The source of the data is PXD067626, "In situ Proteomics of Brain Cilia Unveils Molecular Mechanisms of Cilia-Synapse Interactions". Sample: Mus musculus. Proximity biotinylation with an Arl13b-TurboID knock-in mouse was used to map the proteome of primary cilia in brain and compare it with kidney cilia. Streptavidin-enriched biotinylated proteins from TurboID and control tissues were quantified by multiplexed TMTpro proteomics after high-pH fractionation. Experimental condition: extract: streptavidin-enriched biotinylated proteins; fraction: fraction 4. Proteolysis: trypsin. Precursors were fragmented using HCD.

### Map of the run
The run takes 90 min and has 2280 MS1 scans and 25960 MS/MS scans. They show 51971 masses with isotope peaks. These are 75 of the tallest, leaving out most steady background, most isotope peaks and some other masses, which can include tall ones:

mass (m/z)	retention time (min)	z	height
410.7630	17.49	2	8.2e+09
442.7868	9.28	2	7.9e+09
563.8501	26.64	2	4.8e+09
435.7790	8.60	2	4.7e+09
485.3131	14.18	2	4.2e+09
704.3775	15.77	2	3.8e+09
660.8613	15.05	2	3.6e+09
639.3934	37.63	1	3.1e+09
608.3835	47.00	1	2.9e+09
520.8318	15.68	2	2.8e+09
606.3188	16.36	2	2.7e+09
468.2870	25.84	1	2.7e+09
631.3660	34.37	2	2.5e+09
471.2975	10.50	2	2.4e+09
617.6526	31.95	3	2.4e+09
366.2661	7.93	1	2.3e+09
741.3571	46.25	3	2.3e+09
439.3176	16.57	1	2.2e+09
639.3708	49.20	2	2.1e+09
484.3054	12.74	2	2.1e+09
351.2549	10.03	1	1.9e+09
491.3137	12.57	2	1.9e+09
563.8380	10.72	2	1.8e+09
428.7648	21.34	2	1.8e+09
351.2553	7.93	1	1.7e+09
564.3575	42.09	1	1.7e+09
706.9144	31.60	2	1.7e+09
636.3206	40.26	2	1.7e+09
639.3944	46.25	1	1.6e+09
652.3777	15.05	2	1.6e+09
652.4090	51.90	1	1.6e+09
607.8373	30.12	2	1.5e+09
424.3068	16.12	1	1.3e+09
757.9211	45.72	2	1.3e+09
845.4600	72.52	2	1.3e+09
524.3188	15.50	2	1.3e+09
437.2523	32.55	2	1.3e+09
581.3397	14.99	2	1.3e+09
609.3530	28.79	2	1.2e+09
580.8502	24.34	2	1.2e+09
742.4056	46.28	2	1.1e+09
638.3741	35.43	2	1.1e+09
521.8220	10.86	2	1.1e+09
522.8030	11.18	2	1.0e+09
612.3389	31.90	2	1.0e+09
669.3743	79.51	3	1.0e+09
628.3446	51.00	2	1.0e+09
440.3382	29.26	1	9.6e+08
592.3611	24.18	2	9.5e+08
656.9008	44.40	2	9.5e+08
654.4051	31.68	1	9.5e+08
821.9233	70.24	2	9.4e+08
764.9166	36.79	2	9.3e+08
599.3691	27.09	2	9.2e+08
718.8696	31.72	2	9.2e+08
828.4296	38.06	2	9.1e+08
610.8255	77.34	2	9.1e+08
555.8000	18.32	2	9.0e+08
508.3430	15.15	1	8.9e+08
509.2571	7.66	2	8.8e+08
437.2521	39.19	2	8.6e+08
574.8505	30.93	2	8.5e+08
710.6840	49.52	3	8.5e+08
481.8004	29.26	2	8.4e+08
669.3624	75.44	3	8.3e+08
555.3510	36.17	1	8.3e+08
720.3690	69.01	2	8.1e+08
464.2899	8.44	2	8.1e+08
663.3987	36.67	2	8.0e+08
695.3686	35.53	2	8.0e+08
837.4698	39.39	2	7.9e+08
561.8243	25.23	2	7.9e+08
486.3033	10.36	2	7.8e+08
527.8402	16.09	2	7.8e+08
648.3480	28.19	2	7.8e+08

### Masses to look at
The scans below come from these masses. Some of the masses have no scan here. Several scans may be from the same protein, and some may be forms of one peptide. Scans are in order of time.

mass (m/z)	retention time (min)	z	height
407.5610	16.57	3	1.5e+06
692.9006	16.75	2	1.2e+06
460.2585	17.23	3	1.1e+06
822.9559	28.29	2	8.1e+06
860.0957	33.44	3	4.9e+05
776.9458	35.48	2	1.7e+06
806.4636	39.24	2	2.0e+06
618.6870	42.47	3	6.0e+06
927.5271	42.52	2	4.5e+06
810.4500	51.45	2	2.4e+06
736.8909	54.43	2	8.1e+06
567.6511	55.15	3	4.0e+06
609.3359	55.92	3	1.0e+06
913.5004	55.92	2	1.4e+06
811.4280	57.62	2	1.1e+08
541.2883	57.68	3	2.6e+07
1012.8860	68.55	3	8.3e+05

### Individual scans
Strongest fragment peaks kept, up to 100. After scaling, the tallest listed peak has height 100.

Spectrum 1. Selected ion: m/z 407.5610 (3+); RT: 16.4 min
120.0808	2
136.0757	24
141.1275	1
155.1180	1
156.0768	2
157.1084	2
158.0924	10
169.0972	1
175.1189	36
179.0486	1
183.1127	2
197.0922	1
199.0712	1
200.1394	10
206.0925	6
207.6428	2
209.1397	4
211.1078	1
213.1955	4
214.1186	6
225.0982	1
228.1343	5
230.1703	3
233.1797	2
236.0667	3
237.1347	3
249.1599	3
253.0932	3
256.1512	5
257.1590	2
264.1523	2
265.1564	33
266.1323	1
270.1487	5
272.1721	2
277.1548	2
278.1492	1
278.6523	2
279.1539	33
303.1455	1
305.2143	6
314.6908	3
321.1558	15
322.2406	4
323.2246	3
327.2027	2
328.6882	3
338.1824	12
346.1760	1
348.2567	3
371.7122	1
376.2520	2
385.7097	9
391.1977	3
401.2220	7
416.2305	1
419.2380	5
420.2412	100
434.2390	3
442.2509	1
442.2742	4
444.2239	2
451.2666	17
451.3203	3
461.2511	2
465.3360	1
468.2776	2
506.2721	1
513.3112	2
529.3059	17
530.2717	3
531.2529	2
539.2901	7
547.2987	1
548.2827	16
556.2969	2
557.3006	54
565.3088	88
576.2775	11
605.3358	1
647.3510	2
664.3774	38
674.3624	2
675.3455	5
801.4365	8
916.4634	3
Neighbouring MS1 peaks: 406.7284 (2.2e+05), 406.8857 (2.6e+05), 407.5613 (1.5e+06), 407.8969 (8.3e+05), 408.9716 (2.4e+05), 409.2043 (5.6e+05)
Fragment annotation: 175.1189 (y1 +R), 338.1824 (y2 +Y), 451.2666 (y3 +L), 565.3088 (y4 +N), 664.3774 (y5 +V), 801.4365 (y6 +H), 401.2220 (y6^2), 420.2412 (b1 +(+304.21)-N(+0.98)), 557.3006 (b2 +H), 279.1539 (b2^2), 328.6882 (b3^2 +V), 385.7097 (b4^2 +N), 442.2509 (b5^2 +L), 157.1084 (y1-H2O), 158.0924 (y1-NH3), 321.1558 (y2-NH3), 434.2390 (y3-NH3), 547.2987 (y4-H2O), 548.2827 (y4-NH3), 647.3510 (y5-NH3), 539.2901 (b2-H2O), 270.1487 (b2-H2O^2), 529.3059 (a2), 200.1394 (internal NL-CO), 209.1397 (internal HV-CO), 214.1186 (internal VN), 228.1343 (internal NL), 237.1347 (internal HV), 249.1599 (internal LY-CO), 277.1548 (internal LY), 327.2027 (internal VNL), 391.1977 (internal NLY), 136.0757 (Y immonium), 305.2143 (intact tag)
Best candidate: (+304.21)-N(+0.98)HVNLYR [99%]
Protein: Phospholipid-transporting ATPase IA (Atp8a1, P70704)

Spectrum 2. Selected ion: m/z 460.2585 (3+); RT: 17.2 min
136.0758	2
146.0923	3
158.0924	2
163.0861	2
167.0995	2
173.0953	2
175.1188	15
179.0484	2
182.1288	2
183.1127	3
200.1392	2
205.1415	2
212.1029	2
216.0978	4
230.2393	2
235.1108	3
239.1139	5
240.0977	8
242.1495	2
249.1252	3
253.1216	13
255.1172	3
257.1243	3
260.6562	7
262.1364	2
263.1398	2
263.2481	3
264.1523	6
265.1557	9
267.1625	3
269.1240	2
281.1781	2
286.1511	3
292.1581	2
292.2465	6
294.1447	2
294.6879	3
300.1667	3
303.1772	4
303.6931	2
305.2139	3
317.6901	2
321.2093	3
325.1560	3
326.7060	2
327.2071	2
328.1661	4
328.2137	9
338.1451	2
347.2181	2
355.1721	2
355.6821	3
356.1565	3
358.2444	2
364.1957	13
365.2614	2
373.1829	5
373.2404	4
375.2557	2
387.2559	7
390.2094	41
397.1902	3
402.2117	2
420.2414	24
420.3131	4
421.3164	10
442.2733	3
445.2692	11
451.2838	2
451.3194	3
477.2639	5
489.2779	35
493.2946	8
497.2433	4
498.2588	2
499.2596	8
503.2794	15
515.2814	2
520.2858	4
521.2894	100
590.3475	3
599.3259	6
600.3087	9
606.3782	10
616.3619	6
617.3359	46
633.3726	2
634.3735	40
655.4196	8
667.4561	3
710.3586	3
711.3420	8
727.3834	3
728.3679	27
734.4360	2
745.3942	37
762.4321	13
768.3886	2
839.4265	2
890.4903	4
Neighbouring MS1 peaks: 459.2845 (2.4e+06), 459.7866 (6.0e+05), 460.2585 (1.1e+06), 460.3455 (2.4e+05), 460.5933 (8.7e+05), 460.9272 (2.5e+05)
Fragment annotation: 175.1188 (y1 +R), 303.1772 (y2 +Q), 390.2094 (y3 +S), 489.2779 (y4 +V), 617.3359 (y5 +Q), 745.3942 (y6 +Q), 420.2414 (b1 +(+304.21)-D), 521.2894 (b2 +T), 634.3735 (b3 +I), 762.4321 (b4 +Q), 890.4903 (b5 +Q), 158.0924 (y1-NH3), 286.1511 (y2-NH3), 373.1829 (y3-NH3), 599.3259 (y5-H2O), 600.3087 (y5-NH3), 300.1667 (y5-H2O^2), 727.3834 (y6-H2O), 728.3679 (y6-NH3), 364.1957 (y6-H2O^2), 503.2794 (b2-H2O), 616.3619 (b3-H2O), 493.2946 (a2), 606.3782 (a3), 734.4360 (a4), 216.0978 (internal SQ), 242.1495 (internal IQ), 257.1243 (internal QQ), 305.2139 (intact tag)
Best candidate: (+304.21)-DTIQQVSQR [99%]
Protein: Oxidation resistance protein 1 (Oxr1, Q4KMM3)

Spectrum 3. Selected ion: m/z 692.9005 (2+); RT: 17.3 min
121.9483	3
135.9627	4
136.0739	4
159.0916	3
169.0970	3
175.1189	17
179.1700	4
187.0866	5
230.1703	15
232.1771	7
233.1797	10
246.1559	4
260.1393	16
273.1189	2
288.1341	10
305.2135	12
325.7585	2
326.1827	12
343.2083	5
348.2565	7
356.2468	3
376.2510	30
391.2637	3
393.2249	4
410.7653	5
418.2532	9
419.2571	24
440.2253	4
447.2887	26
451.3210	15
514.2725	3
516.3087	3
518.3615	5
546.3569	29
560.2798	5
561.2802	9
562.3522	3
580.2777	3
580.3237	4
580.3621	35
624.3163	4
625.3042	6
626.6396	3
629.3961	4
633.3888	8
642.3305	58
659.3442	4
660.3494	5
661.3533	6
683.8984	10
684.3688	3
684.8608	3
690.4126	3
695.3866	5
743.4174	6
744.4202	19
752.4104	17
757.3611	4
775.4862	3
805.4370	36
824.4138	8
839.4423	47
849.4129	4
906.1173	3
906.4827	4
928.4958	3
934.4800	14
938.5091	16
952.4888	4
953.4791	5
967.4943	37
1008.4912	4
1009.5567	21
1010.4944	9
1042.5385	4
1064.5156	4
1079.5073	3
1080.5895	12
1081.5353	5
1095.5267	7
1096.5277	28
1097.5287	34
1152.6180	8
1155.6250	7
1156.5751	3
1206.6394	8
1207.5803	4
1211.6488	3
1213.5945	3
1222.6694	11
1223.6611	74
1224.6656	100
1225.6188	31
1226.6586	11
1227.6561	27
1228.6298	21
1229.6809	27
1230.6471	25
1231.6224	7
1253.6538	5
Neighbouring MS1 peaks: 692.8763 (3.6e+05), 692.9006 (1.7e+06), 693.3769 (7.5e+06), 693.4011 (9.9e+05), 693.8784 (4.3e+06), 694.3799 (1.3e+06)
Fragment annotation: 451.3210 (y1 +K(+304.21)), 580.3621 (y2 +E), 695.3866 (y3 +D), 752.4104 (y4 +G), 839.4423 (y5 +S), 938.5091 (y6 +V), 1009.5567 (y7 +A), 376.2510 (b1 +(+304.21)-A), 447.2887 (b2 +A), 546.3569 (b3 +V), 633.3888 (b4 +S), 690.4126 (b5 +G), 805.4370 (b6 +D), 934.4800 (b7 +E), 562.3522 (y2-H2O), 348.2565 (a1), 518.3615 (a3), 906.4827 (a7), 683.8984 (p-H2O^2), 305.2135 (intact tag)
Best candidate: (+304.21)-AAVSGDEK(+304.21) [99%]
Protein: Intraflagellar transport protein 140 homolog (Ift140, E9PY46)
Likely also present: (+304.21)-NPIDQGNPAR (2+), giving 175.1189 (y1), 246.1559 (y2), 343.2083 (y3), 514.2725 (y5), 516.3087 (b2), 629.3961 (b3), 642.3305 (y6), 744.4202 (b4), 757.3611 (y7), 967.4943 (y9)

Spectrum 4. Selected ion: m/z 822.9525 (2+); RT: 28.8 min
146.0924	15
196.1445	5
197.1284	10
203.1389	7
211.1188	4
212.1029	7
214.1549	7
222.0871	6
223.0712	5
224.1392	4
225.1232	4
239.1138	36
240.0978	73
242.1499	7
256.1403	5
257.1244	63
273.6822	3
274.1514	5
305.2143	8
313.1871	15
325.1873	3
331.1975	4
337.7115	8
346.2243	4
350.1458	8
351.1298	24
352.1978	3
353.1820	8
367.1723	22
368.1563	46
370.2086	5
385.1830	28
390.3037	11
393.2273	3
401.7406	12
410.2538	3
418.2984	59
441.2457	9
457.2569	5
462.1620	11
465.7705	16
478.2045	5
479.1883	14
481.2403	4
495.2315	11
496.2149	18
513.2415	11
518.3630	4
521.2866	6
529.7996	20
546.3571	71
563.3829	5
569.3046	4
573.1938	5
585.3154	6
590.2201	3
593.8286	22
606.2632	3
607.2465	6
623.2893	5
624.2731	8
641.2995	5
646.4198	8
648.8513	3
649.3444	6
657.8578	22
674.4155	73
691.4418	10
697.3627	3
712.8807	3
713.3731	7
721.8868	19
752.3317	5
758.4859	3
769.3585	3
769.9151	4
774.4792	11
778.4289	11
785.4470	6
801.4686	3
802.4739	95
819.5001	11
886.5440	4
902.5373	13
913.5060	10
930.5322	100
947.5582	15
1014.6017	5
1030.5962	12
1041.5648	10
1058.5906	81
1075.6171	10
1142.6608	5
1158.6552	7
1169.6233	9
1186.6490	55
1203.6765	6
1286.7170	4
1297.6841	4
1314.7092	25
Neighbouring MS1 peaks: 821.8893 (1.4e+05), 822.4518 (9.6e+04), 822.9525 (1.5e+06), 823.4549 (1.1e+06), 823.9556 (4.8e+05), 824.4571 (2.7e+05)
Fragment annotation: 203.1389 (y2 +LA), 331.1975 (y3 +Q), 418.2984 (b1 +(+304.21)-L), 546.3571 (b2 +Q), 674.4155 (b3 +Q), 802.4739 (b4 +Q), 930.5322 (b5 +Q), 1058.5906 (b6 +Q), 1186.6490 (b7 +Q), 1314.7092 (b8 +Q), 313.1871 (y3-H2O), 441.2457 (y4-H2O), 785.4470 (b4-NH3), 913.5060 (b5-NH3), 1041.5648 (b6-NH3), 1169.6233 (b7-NH3), 1297.6841 (b8-NH3), 390.3037 (a1), 518.3630 (a2), 646.4198 (a3), 774.4792 (a4), 902.5373 (a5), 1030.5962 (a6), 1158.6552 (a7), 1286.7170 (a8), 214.1549 (internal QL-CO), 242.1499 (internal QL), 257.1244 (internal QQ), 370.2086 (internal QQL), 385.1830 (internal QQQ), 513.2415 (internal QQQQ), 305.2143 (intact tag)
Best candidate: (+304.21)-LQQQQQQQQLA [99%]
Protein: GRB10-interacting GYF protein 2 (Gigyf2, Q6Y7W8)

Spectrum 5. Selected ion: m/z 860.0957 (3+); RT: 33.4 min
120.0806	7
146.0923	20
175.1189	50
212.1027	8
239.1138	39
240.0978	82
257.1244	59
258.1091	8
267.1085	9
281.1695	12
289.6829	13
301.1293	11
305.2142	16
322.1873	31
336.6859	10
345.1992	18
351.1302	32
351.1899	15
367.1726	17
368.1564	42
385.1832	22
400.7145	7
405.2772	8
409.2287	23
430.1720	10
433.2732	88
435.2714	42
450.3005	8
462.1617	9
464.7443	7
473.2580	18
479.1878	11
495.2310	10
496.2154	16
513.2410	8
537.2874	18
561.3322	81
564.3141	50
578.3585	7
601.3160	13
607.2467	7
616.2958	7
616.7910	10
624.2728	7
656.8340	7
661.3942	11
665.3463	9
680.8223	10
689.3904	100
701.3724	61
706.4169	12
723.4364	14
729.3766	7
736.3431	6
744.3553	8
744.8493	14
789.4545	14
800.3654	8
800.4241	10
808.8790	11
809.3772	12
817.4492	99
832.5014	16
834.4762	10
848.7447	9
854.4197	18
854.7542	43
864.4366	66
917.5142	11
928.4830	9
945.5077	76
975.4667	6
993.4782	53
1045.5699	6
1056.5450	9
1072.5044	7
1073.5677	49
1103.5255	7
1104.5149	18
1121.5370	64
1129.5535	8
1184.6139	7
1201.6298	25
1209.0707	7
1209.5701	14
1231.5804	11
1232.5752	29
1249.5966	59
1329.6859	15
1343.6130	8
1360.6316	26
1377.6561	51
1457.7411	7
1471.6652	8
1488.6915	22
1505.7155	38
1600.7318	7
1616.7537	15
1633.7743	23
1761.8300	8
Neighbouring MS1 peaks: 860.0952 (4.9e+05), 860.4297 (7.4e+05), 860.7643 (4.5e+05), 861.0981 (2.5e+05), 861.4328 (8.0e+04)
Fragment annotation: 175.1189 (y1 +R), 322.1873 (y2 +F), 435.2714 (y3 +L), 564.3141 (y4 +E), 701.3724 (y5 +H), 351.1899 (y5^2), 864.4366 (y6 +Y), 993.4782 (y7 +E), 1121.5370 (y8 +Q), 1249.5966 (y9 +Q), 1377.6561 (y10 +Q), 1505.7155 (y11 +Q), 1633.7743 (y12 +Q), 1761.8300 (y13 +Q), 433.2732 (b1 +(+304.21)-Q), 561.3322 (b2 +Q), 689.3904 (b3 +Q), 817.4492 (b4 +Q), 945.5077 (b5 +Q), 1073.5677 (b6 +Q), 1201.6298 (b7 +Q), 1329.6859 (b8 +Q), 1457.7411 (b9 +Q), 1072.5044 (b14^2), 975.4667 (y7-H2O), 1103.5255 (y8-H2O), 1104.5149 (y8-NH3), 1231.5804 (y9-H2O), 1232.5752 (y9-NH3), 616.2958 (y9-H2O^2), 616.7910 (y9-NH3^2), 1360.6316 (y10-NH3), 680.8223 (y10-NH3^2), 1488.6915 (y11-NH3), 744.3553 (y11-H2O^2), 744.8493 (y11-NH3^2), 1616.7537 (y12-NH3), 808.8790 (y12-NH3^2), 800.4241 (b4-NH3), 928.4830 (b5-NH3), 1056.5450 (b6-NH3), 405.2772 (a1), 661.3942 (a3), 789.4545 (a4), 917.5142 (a5), 1045.5699 (a6), 854.4197 (p-NH3^3), 239.1138 (internal HE-CO), 240.0978 (internal QE-H2O), 257.1244 (internal QQ), 258.1091 (internal QE), 267.1085 (internal HE), 301.1293 (internal YH), 385.1832 (internal QQQ), 430.1720 (internal EYH), 513.2410 (internal QQQQ), 120.0806 (F immonium), 305.2142 (intact tag), 809.3772 (y12-NH3^2 iso1), 854.7542 (p-NH3^3 iso1)
Best candidate: (+304.21)-QQQQQQQQQQEYHELFR [99%]
Protein: Serine/threonine-protein kinase SIK3 (Sik3, Q6P4S6)

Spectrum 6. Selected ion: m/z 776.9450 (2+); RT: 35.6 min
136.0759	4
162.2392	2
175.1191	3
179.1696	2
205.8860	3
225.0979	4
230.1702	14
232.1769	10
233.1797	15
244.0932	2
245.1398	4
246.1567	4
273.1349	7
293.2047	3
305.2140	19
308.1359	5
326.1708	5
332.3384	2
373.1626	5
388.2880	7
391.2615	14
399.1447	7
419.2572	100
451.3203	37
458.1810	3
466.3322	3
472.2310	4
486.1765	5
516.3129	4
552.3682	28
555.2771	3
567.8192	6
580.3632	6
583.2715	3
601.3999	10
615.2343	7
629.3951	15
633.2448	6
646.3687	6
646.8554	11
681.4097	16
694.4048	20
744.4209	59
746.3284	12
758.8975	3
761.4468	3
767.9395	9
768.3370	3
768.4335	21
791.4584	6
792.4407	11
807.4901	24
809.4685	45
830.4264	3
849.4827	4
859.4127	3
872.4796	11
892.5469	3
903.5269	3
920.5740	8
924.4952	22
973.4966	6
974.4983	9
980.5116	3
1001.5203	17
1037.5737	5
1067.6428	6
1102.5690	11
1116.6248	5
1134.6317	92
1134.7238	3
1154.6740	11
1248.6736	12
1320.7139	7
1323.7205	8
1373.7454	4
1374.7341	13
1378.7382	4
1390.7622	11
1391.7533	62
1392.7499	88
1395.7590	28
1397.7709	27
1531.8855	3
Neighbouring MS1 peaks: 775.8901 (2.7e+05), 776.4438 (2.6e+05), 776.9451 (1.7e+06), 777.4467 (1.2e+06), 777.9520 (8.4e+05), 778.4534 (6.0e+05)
Fragment annotation: 451.3203 (y1 +K(+304.21)), 552.3682 (y2 +T), 681.4097 (y3 +E), 809.4685 (y4 +Q), 924.4952 (y5 +D), 1037.5737 (y6 +L), 1134.6317 (y7 +P), 567.8192 (y7^2), 419.2572 (b1 +(+304.21)-N), 516.3129 (b2 +P), 629.3951 (b3 +L), 744.4209 (b4 +D), 872.4796 (b5 +Q), 1001.5203 (b6 +E), 1102.5690 (b7 +T), 791.4584 (y4-H2O), 792.4407 (y4-NH3), 1116.6248 (y7-H2O), 391.2615 (a1), 601.3999 (a3), 767.9395 (p-H2O^2), 768.4335 (p-NH3^2), 244.0932 (internal DQ), 326.1708 (internal PLD), 583.2715 (internal PLDQE), 305.2140 (intact tag)
Best candidate: (+304.21)-NPLDQETK(+304.21) [99%]
Protein: Intraflagellar transport protein 140 homolog (Ift140, E9PY46)

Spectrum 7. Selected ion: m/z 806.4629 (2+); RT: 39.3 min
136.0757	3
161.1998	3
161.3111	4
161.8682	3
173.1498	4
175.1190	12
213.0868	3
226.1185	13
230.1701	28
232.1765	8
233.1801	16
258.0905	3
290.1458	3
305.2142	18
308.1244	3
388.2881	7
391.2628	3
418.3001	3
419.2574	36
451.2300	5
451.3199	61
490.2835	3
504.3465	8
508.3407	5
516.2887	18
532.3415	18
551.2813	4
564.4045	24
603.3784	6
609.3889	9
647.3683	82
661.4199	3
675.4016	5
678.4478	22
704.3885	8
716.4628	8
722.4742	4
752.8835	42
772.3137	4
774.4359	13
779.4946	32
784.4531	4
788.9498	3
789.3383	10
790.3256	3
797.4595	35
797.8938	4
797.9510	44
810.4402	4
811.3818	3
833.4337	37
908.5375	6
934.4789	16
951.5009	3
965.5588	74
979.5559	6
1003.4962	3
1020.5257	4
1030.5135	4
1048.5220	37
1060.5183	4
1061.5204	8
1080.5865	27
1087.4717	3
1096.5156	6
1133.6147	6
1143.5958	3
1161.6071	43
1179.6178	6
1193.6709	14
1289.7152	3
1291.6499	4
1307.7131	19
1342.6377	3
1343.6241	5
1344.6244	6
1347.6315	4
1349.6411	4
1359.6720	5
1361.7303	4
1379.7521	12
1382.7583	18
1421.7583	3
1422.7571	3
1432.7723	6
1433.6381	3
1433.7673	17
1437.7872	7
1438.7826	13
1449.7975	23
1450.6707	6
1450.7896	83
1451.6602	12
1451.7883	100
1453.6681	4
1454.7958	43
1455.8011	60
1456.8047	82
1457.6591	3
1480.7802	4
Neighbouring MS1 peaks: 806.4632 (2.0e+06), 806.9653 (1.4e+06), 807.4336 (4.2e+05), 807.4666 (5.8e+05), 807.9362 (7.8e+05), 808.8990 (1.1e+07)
Fragment annotation: 451.3199 (y1 +K(+304.21)), 564.4045 (y2 +L), 678.4478 (y3 +N), 779.4946 (y4 +T), 908.5375 (y5 +E), 965.5588 (y6 +G), 1080.5865 (y7 +D), 1193.6709 (y8 +L), 419.2574 (b1 +(+304.21)-N), 532.3415 (b2 +L), 647.3683 (b3 +D), 704.3885 (b4 +G), 833.4337 (b5 +E), 934.4789 (b6 +T), 1048.5220 (b7 +N), 1161.6071 (b8 +L), 661.4199 (y3-NH3), 1030.5135 (b7-H2O), 1143.5958 (b8-H2O), 391.2628 (a1), 504.3465 (a2), 1020.5257 (a7), 1133.6147 (a8), 797.4595 (p-H2O^2), 797.9510 (p-NH3^2), 305.2142 (intact tag)
Best candidate: (+304.21)-NLDGETNLK(+304.21) [99%]
Protein: Phospholipid-transporting ATPase IA (Atp8a1, P70704) (or a close relative)

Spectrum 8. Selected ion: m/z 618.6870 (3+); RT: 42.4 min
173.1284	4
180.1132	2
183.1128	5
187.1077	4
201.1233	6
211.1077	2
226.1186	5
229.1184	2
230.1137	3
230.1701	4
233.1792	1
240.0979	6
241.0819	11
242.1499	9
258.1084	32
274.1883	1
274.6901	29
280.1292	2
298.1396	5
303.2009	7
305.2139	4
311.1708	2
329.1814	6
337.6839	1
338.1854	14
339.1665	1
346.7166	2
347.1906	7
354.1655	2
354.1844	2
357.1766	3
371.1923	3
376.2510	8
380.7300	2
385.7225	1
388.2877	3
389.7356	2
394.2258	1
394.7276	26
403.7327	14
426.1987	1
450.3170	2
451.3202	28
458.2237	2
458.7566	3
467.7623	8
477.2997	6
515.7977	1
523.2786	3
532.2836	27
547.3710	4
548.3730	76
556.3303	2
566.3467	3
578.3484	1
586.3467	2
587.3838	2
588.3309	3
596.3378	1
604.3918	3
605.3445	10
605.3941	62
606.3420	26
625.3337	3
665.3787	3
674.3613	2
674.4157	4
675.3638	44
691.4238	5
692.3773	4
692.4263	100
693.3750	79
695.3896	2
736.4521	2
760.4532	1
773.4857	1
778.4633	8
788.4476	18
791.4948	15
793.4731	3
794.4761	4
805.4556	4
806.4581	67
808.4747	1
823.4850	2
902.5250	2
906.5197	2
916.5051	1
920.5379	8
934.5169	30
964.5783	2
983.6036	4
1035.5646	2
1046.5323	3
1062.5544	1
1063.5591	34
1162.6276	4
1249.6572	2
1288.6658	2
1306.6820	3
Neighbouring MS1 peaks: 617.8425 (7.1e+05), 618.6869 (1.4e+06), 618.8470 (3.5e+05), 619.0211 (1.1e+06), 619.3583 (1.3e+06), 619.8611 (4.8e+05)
Fragment annotation: 451.3202 (y1 +K(+304.21)), 548.3730 (y2 +P), 274.6901 (y2^2), 605.3941 (y3 +G), 303.2009 (y3^2), 692.4263 (y4 +S), 346.7166 (y4^2), 791.4948 (y5 +V), 920.5379 (y6 +E), 376.2510 (b1 +(+304.21)-A), 477.2997 (b2 +T), 606.3420 (b3 +E), 693.3750 (b4 +S), 806.4581 (b5 +L), 934.5169 (b6 +Q), 1063.5591 (b7 +E), 1162.6276 (b8 +V), 1249.6572 (b9 +S), 1306.6820 (b10 +G), 587.3838 (y3-H2O), 674.4157 (y4-H2O), 773.4857 (y5-H2O), 902.5250 (y6-H2O), 515.7977 (y7-H2O^2), 588.3309 (b3-H2O), 675.3638 (b4-H2O), 788.4476 (b5-H2O), 916.5051 (b6-H2O), 1046.5323 (b7-NH3), 1288.6658 (b10-H2O), 578.3484 (a3), 665.3787 (a4), 778.4633 (a5), 906.5197 (a6), 1035.5646 (a7), 173.1284 (internal SL-CO), 183.1128 (internal SL-H2O), 187.1077 (internal VS), 201.1233 (internal SL), 211.1077 (internal EV-H2O), 229.1184 (internal EV), 230.1137 (internal QE-CO), 240.0979 (internal QE-H2O), 242.1499 (internal LQ), 258.1084 (internal QE), 311.1708 (internal SLQ-H2O), 329.1814 (internal SLQ), 339.1665 (internal QEV-H2O), 357.1766 (internal QEV), 371.1923 (internal LQE), 458.2237 (internal ESLQ), 305.2139 (intact tag)
Best candidate: (+304.21)-ATESLQEVSGPK(+304.21) [99%]
Protein: Oxidation resistance protein 1 (Oxr1, Q4KMM3)

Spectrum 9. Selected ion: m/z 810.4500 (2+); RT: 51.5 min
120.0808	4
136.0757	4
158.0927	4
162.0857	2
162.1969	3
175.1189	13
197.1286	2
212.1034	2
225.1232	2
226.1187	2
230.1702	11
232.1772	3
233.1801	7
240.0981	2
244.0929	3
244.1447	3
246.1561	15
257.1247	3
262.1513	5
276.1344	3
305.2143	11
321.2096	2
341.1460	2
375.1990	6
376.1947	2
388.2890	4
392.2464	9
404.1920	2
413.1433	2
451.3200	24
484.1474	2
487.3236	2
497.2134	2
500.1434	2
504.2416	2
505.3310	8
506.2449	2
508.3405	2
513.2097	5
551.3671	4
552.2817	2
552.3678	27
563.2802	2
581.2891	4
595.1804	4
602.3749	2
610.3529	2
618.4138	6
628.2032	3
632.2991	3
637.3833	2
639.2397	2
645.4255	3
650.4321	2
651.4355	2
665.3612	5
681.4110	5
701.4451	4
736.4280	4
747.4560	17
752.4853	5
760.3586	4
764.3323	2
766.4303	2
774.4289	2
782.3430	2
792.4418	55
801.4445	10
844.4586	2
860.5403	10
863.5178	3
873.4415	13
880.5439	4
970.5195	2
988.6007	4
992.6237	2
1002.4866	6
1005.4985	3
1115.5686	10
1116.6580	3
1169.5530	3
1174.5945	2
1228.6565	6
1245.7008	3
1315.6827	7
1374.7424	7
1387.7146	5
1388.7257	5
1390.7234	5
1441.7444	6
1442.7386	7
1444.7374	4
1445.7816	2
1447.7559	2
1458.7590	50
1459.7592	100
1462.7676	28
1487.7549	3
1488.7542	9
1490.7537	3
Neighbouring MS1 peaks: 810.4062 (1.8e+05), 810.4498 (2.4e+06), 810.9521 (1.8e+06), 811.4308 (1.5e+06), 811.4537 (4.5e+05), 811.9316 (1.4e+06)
Fragment annotation: 175.1189 (y1 +R), 246.1561 (y2 +A), 375.1990 (y3 +E), 504.2416 (y4 +E), 632.2991 (y5 +Q), 760.3586 (y6 +Q), 873.4415 (y7 +I), 1002.4866 (y8 +E), 1115.5686 (y9 +L), 1228.6565 (y10 +L), 392.2464 (b1 +(+304.21)-S), 505.3310 (b2 +L), 618.4138 (b3 +L), 747.4560 (b4 +E), 860.5403 (b5 +I), 988.6007 (b6 +Q), 1116.6580 (b7 +Q), 1245.7008 (b8 +E), 1374.7424 (b9 +E), 1445.7816 (b10 +A), 158.0927 (y1-NH3), 487.3236 (b2-H2O), 801.4445 (p-H2O^2), 305.2143 (intact tag)
Best candidate: (+304.21)-SLLEIQQEEAR [99%]
Protein: GRB10-interacting GYF protein 2 (Gigyf2, Q6Y7W8)

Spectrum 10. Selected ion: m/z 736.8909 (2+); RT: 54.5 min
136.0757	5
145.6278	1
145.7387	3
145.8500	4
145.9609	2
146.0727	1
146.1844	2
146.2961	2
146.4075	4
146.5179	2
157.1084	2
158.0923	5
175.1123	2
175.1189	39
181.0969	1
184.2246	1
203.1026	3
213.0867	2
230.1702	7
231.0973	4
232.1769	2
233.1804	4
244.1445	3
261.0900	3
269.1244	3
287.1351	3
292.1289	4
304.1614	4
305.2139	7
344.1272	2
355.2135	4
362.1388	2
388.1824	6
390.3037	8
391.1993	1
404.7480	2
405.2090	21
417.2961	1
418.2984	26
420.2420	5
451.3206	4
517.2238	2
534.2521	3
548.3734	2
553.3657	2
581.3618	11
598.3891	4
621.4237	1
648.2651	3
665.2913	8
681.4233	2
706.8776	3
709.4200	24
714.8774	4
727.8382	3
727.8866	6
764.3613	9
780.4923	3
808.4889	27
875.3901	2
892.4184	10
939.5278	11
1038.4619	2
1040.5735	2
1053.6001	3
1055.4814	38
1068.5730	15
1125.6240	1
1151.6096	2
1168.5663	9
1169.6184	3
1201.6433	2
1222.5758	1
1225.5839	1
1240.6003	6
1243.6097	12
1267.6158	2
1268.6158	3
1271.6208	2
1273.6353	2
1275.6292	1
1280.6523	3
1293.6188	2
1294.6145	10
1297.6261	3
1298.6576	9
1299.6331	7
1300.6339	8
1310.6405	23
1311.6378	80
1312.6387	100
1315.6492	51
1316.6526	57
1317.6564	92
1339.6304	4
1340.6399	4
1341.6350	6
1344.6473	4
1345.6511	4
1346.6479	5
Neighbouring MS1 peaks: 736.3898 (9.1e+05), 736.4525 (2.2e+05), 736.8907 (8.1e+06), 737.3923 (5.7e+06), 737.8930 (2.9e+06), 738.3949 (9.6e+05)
Fragment annotation: 175.1189 (y1 +R), 304.1614 (y2 +E), 405.2090 (y3 +T), 534.2521 (y4 +E), 665.2913 (y5 +M), 764.3613 (y6 +V), 892.4184 (y7 +Q), 1055.4814 (y8 +Y), 418.2984 (b1 +(+304.21)-L), 581.3618 (b2 +Y), 709.4200 (b3 +Q), 808.4889 (b4 +V), 939.5278 (b5 +M), 1068.5730 (b6 +E), 1169.6184 (b7 +T), 1298.6576 (b8 +E), 157.1084 (y1-H2O), 158.0923 (y1-NH3), 287.1351 (y2-NH3), 388.1824 (y3-NH3), 517.2238 (y4-NH3), 648.2651 (y5-NH3), 875.3901 (y7-NH3), 1038.4619 (y8-NH3), 1151.6096 (b7-H2O), 1280.6523 (b8-H2O), 390.3037 (a1), 553.3657 (a2), 681.4233 (a3), 780.4923 (a4), 1040.5735 (a6), 727.8866 (p-H2O^2), 344.1272 (internal MET-H2O), 362.1388 (internal MET), 391.1993 (internal YQV), 136.0757 (Y immonium), 305.2139 (intact tag)
Best candidate: (+304.21)-LYQVMETER [99%]
Protein: Serine/threonine-protein kinase SIK3 (Sik3, Q6P4S6)

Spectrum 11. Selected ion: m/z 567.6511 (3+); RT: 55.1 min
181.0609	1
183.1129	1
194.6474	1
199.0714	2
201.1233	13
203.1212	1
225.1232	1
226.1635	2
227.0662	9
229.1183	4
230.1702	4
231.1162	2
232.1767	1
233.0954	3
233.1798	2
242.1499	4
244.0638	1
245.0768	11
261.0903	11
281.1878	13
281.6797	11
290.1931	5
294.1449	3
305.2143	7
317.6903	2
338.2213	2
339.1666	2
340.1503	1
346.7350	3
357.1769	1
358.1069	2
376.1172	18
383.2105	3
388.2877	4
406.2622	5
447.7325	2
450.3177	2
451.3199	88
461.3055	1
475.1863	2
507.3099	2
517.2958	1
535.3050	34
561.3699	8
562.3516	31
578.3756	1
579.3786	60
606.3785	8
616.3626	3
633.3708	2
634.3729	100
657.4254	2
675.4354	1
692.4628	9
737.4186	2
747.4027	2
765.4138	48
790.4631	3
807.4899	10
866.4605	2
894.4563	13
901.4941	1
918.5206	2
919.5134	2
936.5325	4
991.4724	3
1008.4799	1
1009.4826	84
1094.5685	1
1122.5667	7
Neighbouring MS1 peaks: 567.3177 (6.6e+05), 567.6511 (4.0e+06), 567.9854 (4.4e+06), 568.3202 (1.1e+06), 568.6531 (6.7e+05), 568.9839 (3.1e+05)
Fragment annotation: 451.3199 (y1 +K(+304.21)), 226.1635 (y1^2), 579.3786 (y2 +Q), 290.1931 (y2^2), 692.4628 (y3 +L), 346.7350 (y3^2), 807.4899 (y4 +D), 936.5325 (y5 +E), 406.2622 (b1 +(+304.21)-T), 535.3050 (b2 +E), 634.3729 (b3 +V), 765.4138 (b4 +M), 894.4563 (b5 +E), 1009.4826 (b6 +D), 1122.5667 (b7 +L), 561.3699 (y2-H2O), 562.3516 (y2-NH3), 281.6797 (y2-NH3^2), 675.4354 (y3-NH3), 338.2213 (y3-NH3^2), 790.4631 (y4-NH3), 918.5206 (y5-H2O), 919.5134 (y5-NH3), 517.2958 (b2-H2O), 616.3626 (b3-H2O), 747.4027 (b4-H2O), 991.4724 (b6-H2O), 507.3099 (a2), 606.3785 (a3), 737.4186 (a4), 866.4605 (a5), 1094.5685 (a7), 201.1233 (internal EV-CO), 203.1212 (internal VM-CO), 227.0662 (internal ED-H2O), 229.1183 (internal EV), 231.1162 (internal VM), 233.0954 (internal ME-CO), 242.1499 (internal LQ), 245.0768 (internal ED), 261.0903 (internal ME), 357.1769 (internal DLQ), 358.1069 (internal MED-H2O), 376.1172 (internal MED), 475.1863 (internal VMED), 305.2143 (intact tag)
Best candidate: (+304.21)-TEVMEDLQK(+304.21) [99%]
Protein: Serine/threonine-protein kinase SIK3 (Sik3, Q6P4S6)

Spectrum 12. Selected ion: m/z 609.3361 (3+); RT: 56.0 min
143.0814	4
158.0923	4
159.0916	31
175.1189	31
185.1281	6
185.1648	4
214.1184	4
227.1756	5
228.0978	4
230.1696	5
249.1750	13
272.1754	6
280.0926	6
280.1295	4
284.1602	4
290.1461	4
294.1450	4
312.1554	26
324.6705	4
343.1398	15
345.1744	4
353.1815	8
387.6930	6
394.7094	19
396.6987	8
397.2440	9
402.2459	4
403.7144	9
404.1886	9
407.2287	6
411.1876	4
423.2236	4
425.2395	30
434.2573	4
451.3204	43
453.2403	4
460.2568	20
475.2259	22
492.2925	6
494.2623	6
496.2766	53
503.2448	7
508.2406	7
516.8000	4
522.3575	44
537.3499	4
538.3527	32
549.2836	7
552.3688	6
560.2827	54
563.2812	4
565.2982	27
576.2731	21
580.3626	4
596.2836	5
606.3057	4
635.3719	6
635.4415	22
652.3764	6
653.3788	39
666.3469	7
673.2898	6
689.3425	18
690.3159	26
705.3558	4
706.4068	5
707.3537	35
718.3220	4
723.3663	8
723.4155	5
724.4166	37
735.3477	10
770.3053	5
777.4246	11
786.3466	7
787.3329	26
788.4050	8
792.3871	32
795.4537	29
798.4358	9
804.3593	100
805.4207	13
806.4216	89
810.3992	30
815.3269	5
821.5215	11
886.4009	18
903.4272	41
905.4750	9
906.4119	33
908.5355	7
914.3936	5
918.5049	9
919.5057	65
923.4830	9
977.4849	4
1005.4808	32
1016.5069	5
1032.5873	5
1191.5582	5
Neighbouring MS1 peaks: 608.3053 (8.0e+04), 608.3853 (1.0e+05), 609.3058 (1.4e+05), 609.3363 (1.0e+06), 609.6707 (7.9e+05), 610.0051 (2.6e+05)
Fragment annotation: 451.3204 (y1 +K(+304.21)), 522.3575 (y2 +A), 635.4415 (y3 +I), 821.5215 (y4 +W), 434.2573 (b1 +(+304.21)-E), 549.2836 (b2 +D), 606.3057 (b3 +G), 735.3477 (b4 +E), 906.4119 (b6 +GN), 1005.4808 (b7 +V), 1191.5582 (b8 +W), 707.3537 (a4), 977.4849 (a7), 159.0916 (W immonium)
Best candidate: (+304.21)-EDGEGNVWIAK(+304.21) [99%]
Protein: Tubulin--tyrosine ligase (Ttl, P38585)

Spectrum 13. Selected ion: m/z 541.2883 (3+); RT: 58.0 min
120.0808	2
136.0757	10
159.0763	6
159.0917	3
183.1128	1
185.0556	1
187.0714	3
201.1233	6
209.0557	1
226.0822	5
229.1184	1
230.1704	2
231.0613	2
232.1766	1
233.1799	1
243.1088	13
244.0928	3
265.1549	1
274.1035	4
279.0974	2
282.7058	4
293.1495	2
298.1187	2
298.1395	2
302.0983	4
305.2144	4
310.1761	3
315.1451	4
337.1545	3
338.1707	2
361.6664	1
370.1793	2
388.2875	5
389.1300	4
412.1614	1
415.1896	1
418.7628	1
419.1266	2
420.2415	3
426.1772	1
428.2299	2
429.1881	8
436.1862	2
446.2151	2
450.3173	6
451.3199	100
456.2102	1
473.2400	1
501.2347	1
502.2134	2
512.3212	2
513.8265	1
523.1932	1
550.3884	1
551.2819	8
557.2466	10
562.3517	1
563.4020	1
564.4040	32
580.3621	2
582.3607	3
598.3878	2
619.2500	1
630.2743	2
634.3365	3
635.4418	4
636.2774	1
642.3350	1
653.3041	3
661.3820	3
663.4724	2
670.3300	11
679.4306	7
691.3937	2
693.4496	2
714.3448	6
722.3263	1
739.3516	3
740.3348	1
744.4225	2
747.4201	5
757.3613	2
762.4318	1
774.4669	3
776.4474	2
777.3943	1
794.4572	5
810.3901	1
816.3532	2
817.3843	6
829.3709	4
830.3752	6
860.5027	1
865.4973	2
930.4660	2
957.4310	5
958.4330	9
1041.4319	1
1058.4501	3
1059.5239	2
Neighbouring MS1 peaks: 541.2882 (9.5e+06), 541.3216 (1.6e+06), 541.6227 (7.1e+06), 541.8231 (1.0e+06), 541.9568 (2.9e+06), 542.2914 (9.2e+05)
Fragment annotation: 451.3199 (y1 +K(+304.21)), 564.4040 (y2 +L), 282.7058 (y2^2), 679.4306 (y3 +D), 794.4572 (y4 +D), 865.4973 (y5 +A), 243.1088 (b2 +NQ), 429.1881 (b3 +W), 557.2466 (b4 +Q), 670.3300 (b5 +L), 757.3613 (b6 +S), 1058.4501 (b9 +ADD), 776.4474 (y4-H2O), 226.0822 (b2-NH3), 412.1614 (b3-NH3), 653.3041 (b5-NH3), 739.3516 (b6-H2O), 740.3348 (b6-NH3), 810.3901 (b7-H2O), 1041.4319 (b9-NH3), 642.3350 (a5), 159.0763 (internal SA), 183.1128 (internal LS-H2O), 187.0714 (internal AD), 201.1233 (internal LS), 229.1184 (internal DL), 231.0613 (internal DD), 274.1035 (internal SAD), 302.0983 (internal ADD), 315.1451 (internal QW), 389.1300 (internal SADD), 428.2299 (internal WQL), 159.0917 (W immonium), 305.2144 (intact tag)
Best candidate: NQWQLSADDLK(+304.21) [99%]
Protein: 2',3'-cyclic-nucleotide 3'-phosphodiesterase (Cnp, P16330)

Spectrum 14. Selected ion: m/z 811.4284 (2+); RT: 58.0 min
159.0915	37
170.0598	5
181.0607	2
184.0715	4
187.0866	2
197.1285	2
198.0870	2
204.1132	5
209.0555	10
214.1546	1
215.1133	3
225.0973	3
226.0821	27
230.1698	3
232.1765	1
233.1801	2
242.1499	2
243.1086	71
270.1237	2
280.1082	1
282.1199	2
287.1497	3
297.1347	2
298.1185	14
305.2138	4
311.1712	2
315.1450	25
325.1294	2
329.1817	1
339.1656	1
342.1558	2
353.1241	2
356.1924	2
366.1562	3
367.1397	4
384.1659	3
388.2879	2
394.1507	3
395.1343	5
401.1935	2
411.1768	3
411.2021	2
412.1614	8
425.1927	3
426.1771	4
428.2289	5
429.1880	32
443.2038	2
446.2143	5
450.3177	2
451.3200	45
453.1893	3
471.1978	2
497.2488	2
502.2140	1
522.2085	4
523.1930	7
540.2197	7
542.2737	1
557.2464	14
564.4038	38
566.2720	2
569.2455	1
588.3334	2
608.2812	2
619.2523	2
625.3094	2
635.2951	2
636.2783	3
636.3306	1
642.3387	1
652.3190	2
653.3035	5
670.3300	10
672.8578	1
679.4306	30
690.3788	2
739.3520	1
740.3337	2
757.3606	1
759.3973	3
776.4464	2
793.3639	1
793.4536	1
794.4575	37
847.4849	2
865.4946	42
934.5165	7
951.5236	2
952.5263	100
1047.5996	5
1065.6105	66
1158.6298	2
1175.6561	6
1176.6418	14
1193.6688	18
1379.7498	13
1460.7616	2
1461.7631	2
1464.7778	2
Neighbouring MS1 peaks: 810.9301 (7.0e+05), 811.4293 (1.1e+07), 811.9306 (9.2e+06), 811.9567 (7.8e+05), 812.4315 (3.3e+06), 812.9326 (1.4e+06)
Same neutral mass as scan 13, in a different charge state and at about the same time. Shared peaks include scan 13's b4, b5, b6, y1, y2, y3, y4 and y5.
Fragment annotation: 451.3200 (y1 +K(+304.21)), 564.4038 (y2 +L), 679.4306 (y3 +D), 794.4575 (y4 +D), 865.4946 (y5 +A), 952.5263 (y6 +S), 1065.6105 (y7 +L), 1193.6688 (y8 +Q), 1379.7498 (y9 +W), 690.3788 (y9^2), 243.1086 (b2 +NQ), 429.1880 (b3 +W), 557.2464 (b4 +Q), 670.3300 (b5 +L), 757.3606 (b6 +S), 776.4464 (y4-H2O), 847.4849 (y5-H2O), 934.5165 (y6-H2O), 1047.5996 (y7-H2O), 1175.6561 (y8-H2O), 1176.6418 (y8-NH3), 588.3334 (y8-H2O^2), 225.0973 (b2-H2O), 226.0821 (b2-NH3), 411.1768 (b3-H2O), 412.1614 (b3-NH3), 540.2197 (b4-NH3), 652.3190 (b5-H2O), 653.3035 (b5-NH3), 739.3520 (b6-H2O), 740.3337 (b6-NH3), 215.1133 (a2), 401.1935 (a3), 642.3387 (a5), 214.1546 (internal QL-CO), 242.1499 (internal QL), 287.1497 (internal QW-CO), 311.1712 (internal QLS-H2O), 315.1450 (internal QW), 329.1817 (internal QLS), 428.2289 (internal WQL), 443.2038 (internal QWQ), 159.0915 (W immonium), 305.2138 (intact tag)
Best candidate: NQWQLSADDLK(+304.21) [99%]
Protein: 2',3'-cyclic-nucleotide 3'-phosphodiesterase (Cnp, P16330)

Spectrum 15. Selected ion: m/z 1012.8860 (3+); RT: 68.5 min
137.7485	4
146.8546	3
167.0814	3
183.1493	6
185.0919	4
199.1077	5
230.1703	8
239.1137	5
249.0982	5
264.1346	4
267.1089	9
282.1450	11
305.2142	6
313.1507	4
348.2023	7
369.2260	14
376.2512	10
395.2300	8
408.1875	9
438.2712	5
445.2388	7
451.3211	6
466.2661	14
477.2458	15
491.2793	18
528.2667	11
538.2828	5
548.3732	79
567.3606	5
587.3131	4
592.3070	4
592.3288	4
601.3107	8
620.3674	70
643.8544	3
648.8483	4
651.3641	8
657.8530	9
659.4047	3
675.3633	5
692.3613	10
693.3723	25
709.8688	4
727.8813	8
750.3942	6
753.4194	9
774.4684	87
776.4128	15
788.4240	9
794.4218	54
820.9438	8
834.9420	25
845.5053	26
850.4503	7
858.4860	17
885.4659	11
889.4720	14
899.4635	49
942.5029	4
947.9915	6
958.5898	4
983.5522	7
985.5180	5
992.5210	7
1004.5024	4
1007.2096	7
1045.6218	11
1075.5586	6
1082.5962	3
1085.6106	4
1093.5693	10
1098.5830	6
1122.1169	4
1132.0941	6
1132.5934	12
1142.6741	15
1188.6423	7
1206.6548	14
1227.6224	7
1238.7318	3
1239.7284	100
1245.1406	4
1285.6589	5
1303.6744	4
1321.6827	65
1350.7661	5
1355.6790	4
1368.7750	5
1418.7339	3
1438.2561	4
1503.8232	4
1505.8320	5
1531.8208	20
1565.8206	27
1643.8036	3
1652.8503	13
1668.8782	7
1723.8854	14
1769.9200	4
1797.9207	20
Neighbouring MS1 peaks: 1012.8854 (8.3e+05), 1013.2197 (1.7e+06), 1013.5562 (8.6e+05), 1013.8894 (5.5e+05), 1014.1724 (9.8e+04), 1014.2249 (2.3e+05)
Fragment annotation: 451.3211 (y1 +K(+304.21)), 548.3732 (y2 +P), 774.4684 (y4 +PE), 845.5053 (y5 +A), 958.5898 (y6 +L), 1045.6218 (y7 +S), 1142.6741 (y8 +P), 1239.7284 (y9 +P), 620.3674 (y9^2), 1368.7750 (y10 +E), 1505.8320 (y11 +H), 753.4194 (y11^2), 858.4860 (y13^2 +PI), 1122.1169 (y18^2), 376.2512 (b1 +(+304.21)-A), 491.2793 (b2 +D), 592.3288 (b3 +T), 693.3723 (b4 +T), 794.4218 (b5 +T), 992.5210 (b7 +PT), 1093.5693 (b8 +T), 1206.6548 (b9 +I), 1321.6827 (b10 +D), 1418.7339 (b11 +P), 1531.8208 (b12 +I), 1668.8782 (b13 +H), 834.9420 (b13^2), 1797.9207 (b14 +E), 899.4635 (b14^2), 947.9915 (b15^2 +P), 1132.0941 (b19^2), 1245.1406 (b21^2 +PE), 659.4047 (y3-H2O), 1350.7661 (y10-H2O), 675.3633 (b4-H2O), 776.4128 (b5-H2O), 1075.5586 (b8-H2O), 1188.6423 (b9-H2O), 1303.6744 (b10-H2O), 1503.8232 (a12), 1769.9200 (a14), 1007.2096 (p-NH3^3), 167.0814 (internal PS-H2O), 185.0919 (internal PS), 199.1077 (internal TP), 239.1137 (internal HE-CO), 249.0982 (internal HE-H2O), 264.1346 (internal PPS-H2O), 267.1089 (internal HE), 282.1450 (internal PPS), 348.2023 (internal PIH), 395.2300 (internal PPSL), 466.2661 (internal PPSLA), 477.2458 (internal PIHE), 528.2667 (internal PTTID), 305.2142 (intact tag), 1132.5934 (b19^2 iso1)
Best candidate: (+304.21)-ADTTTPTTIDPIHEPPSLAPEPK(+304.21) [99%]
Protein: Bromodomain-containing protein 4 (Brd4, Q9ESU6)

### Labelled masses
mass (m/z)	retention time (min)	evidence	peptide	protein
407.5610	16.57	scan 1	(+304.21)-N(+0.98)HVNLYR	Atp8a1
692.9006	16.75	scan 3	(+304.21)-AAVSGDEK(+304.21)	Ift140
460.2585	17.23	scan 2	(+304.21)-DTIQQVSQR	Oxr1
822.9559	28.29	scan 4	(+304.21)-LQQQQQQQQLA	Gigyf2
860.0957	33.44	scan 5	(+304.21)-QQQQQQQQQQEYHELFR	Sik3
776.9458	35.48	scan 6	(+304.21)-NPLDQETK(+304.21)	Ift140
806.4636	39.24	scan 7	(+304.21)-NLDGETNLK(+304.21)	Atp8a1 (or a close relative)
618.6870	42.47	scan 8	(+304.21)-ATESLQEVSGPK(+304.21)	Oxr1
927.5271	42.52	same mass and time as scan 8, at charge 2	(+304.21)-ATESLQEVSGPK(+304.21)	Oxr1
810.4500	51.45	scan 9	(+304.21)-SLLEIQQEEAR	Gigyf2
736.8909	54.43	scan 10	(+304.21)-LYQVMETER	Sik3
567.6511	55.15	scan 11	(+304.21)-TEVMEDLQK(+304.21)	Sik3
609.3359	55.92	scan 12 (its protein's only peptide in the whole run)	(+304.21)-EDGEGNVWIAK(+304.21)	Ttl (rests on one peptide)
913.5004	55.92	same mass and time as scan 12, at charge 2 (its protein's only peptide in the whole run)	(+304.21)-EDGEGNVWIAK(+304.21)	Ttl (rests on one peptide)
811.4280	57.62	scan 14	NQWQLSADDLK(+304.21)	Cnp
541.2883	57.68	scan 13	NQWQLSADDLK(+304.21)	Cnp
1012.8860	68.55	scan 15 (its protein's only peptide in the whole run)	(+304.21)-ADTTTPTTIDPIHEPPSLAPEPK(+304.21)	Brd4 (rests on one peptide)

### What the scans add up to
- Scans 1 and 7: 2 peptides of Phospholipid-transporting ATPase IA (Atp8a1, P70704). These scans cover residues 187-195 and 1117-1123 of its 1164 residues. 1 of the peptides could also come from a close relative.
- Scans 2 and 8: 2 peptides of Oxidation resistance protein 1 (Oxr1, Q4KMM3). These scans cover residues 420-431 and 512-520 of its 866 residues.
- Scans 3 and 6: 2 peptides of Intraflagellar transport protein 140 homolog (Ift140, E9PY46). These scans cover residues 172-179 and 1322-1329 of its 1464 residues.
- Scans 4 and 9: 2 peptides of GRB10-interacting GYF protein 2 (Gigyf2, Q6Y7W8). These scans cover residues 910-920 and 1003-1013 of its 1291 residues.
- Scans 5, 10 and 11: 3 peptides of Serine/threonine-protein kinase SIK3 (Sik3, Q6P4S6). These scans cover residues 128-136, 477-485 and 1052-1068 of its 1369 residues.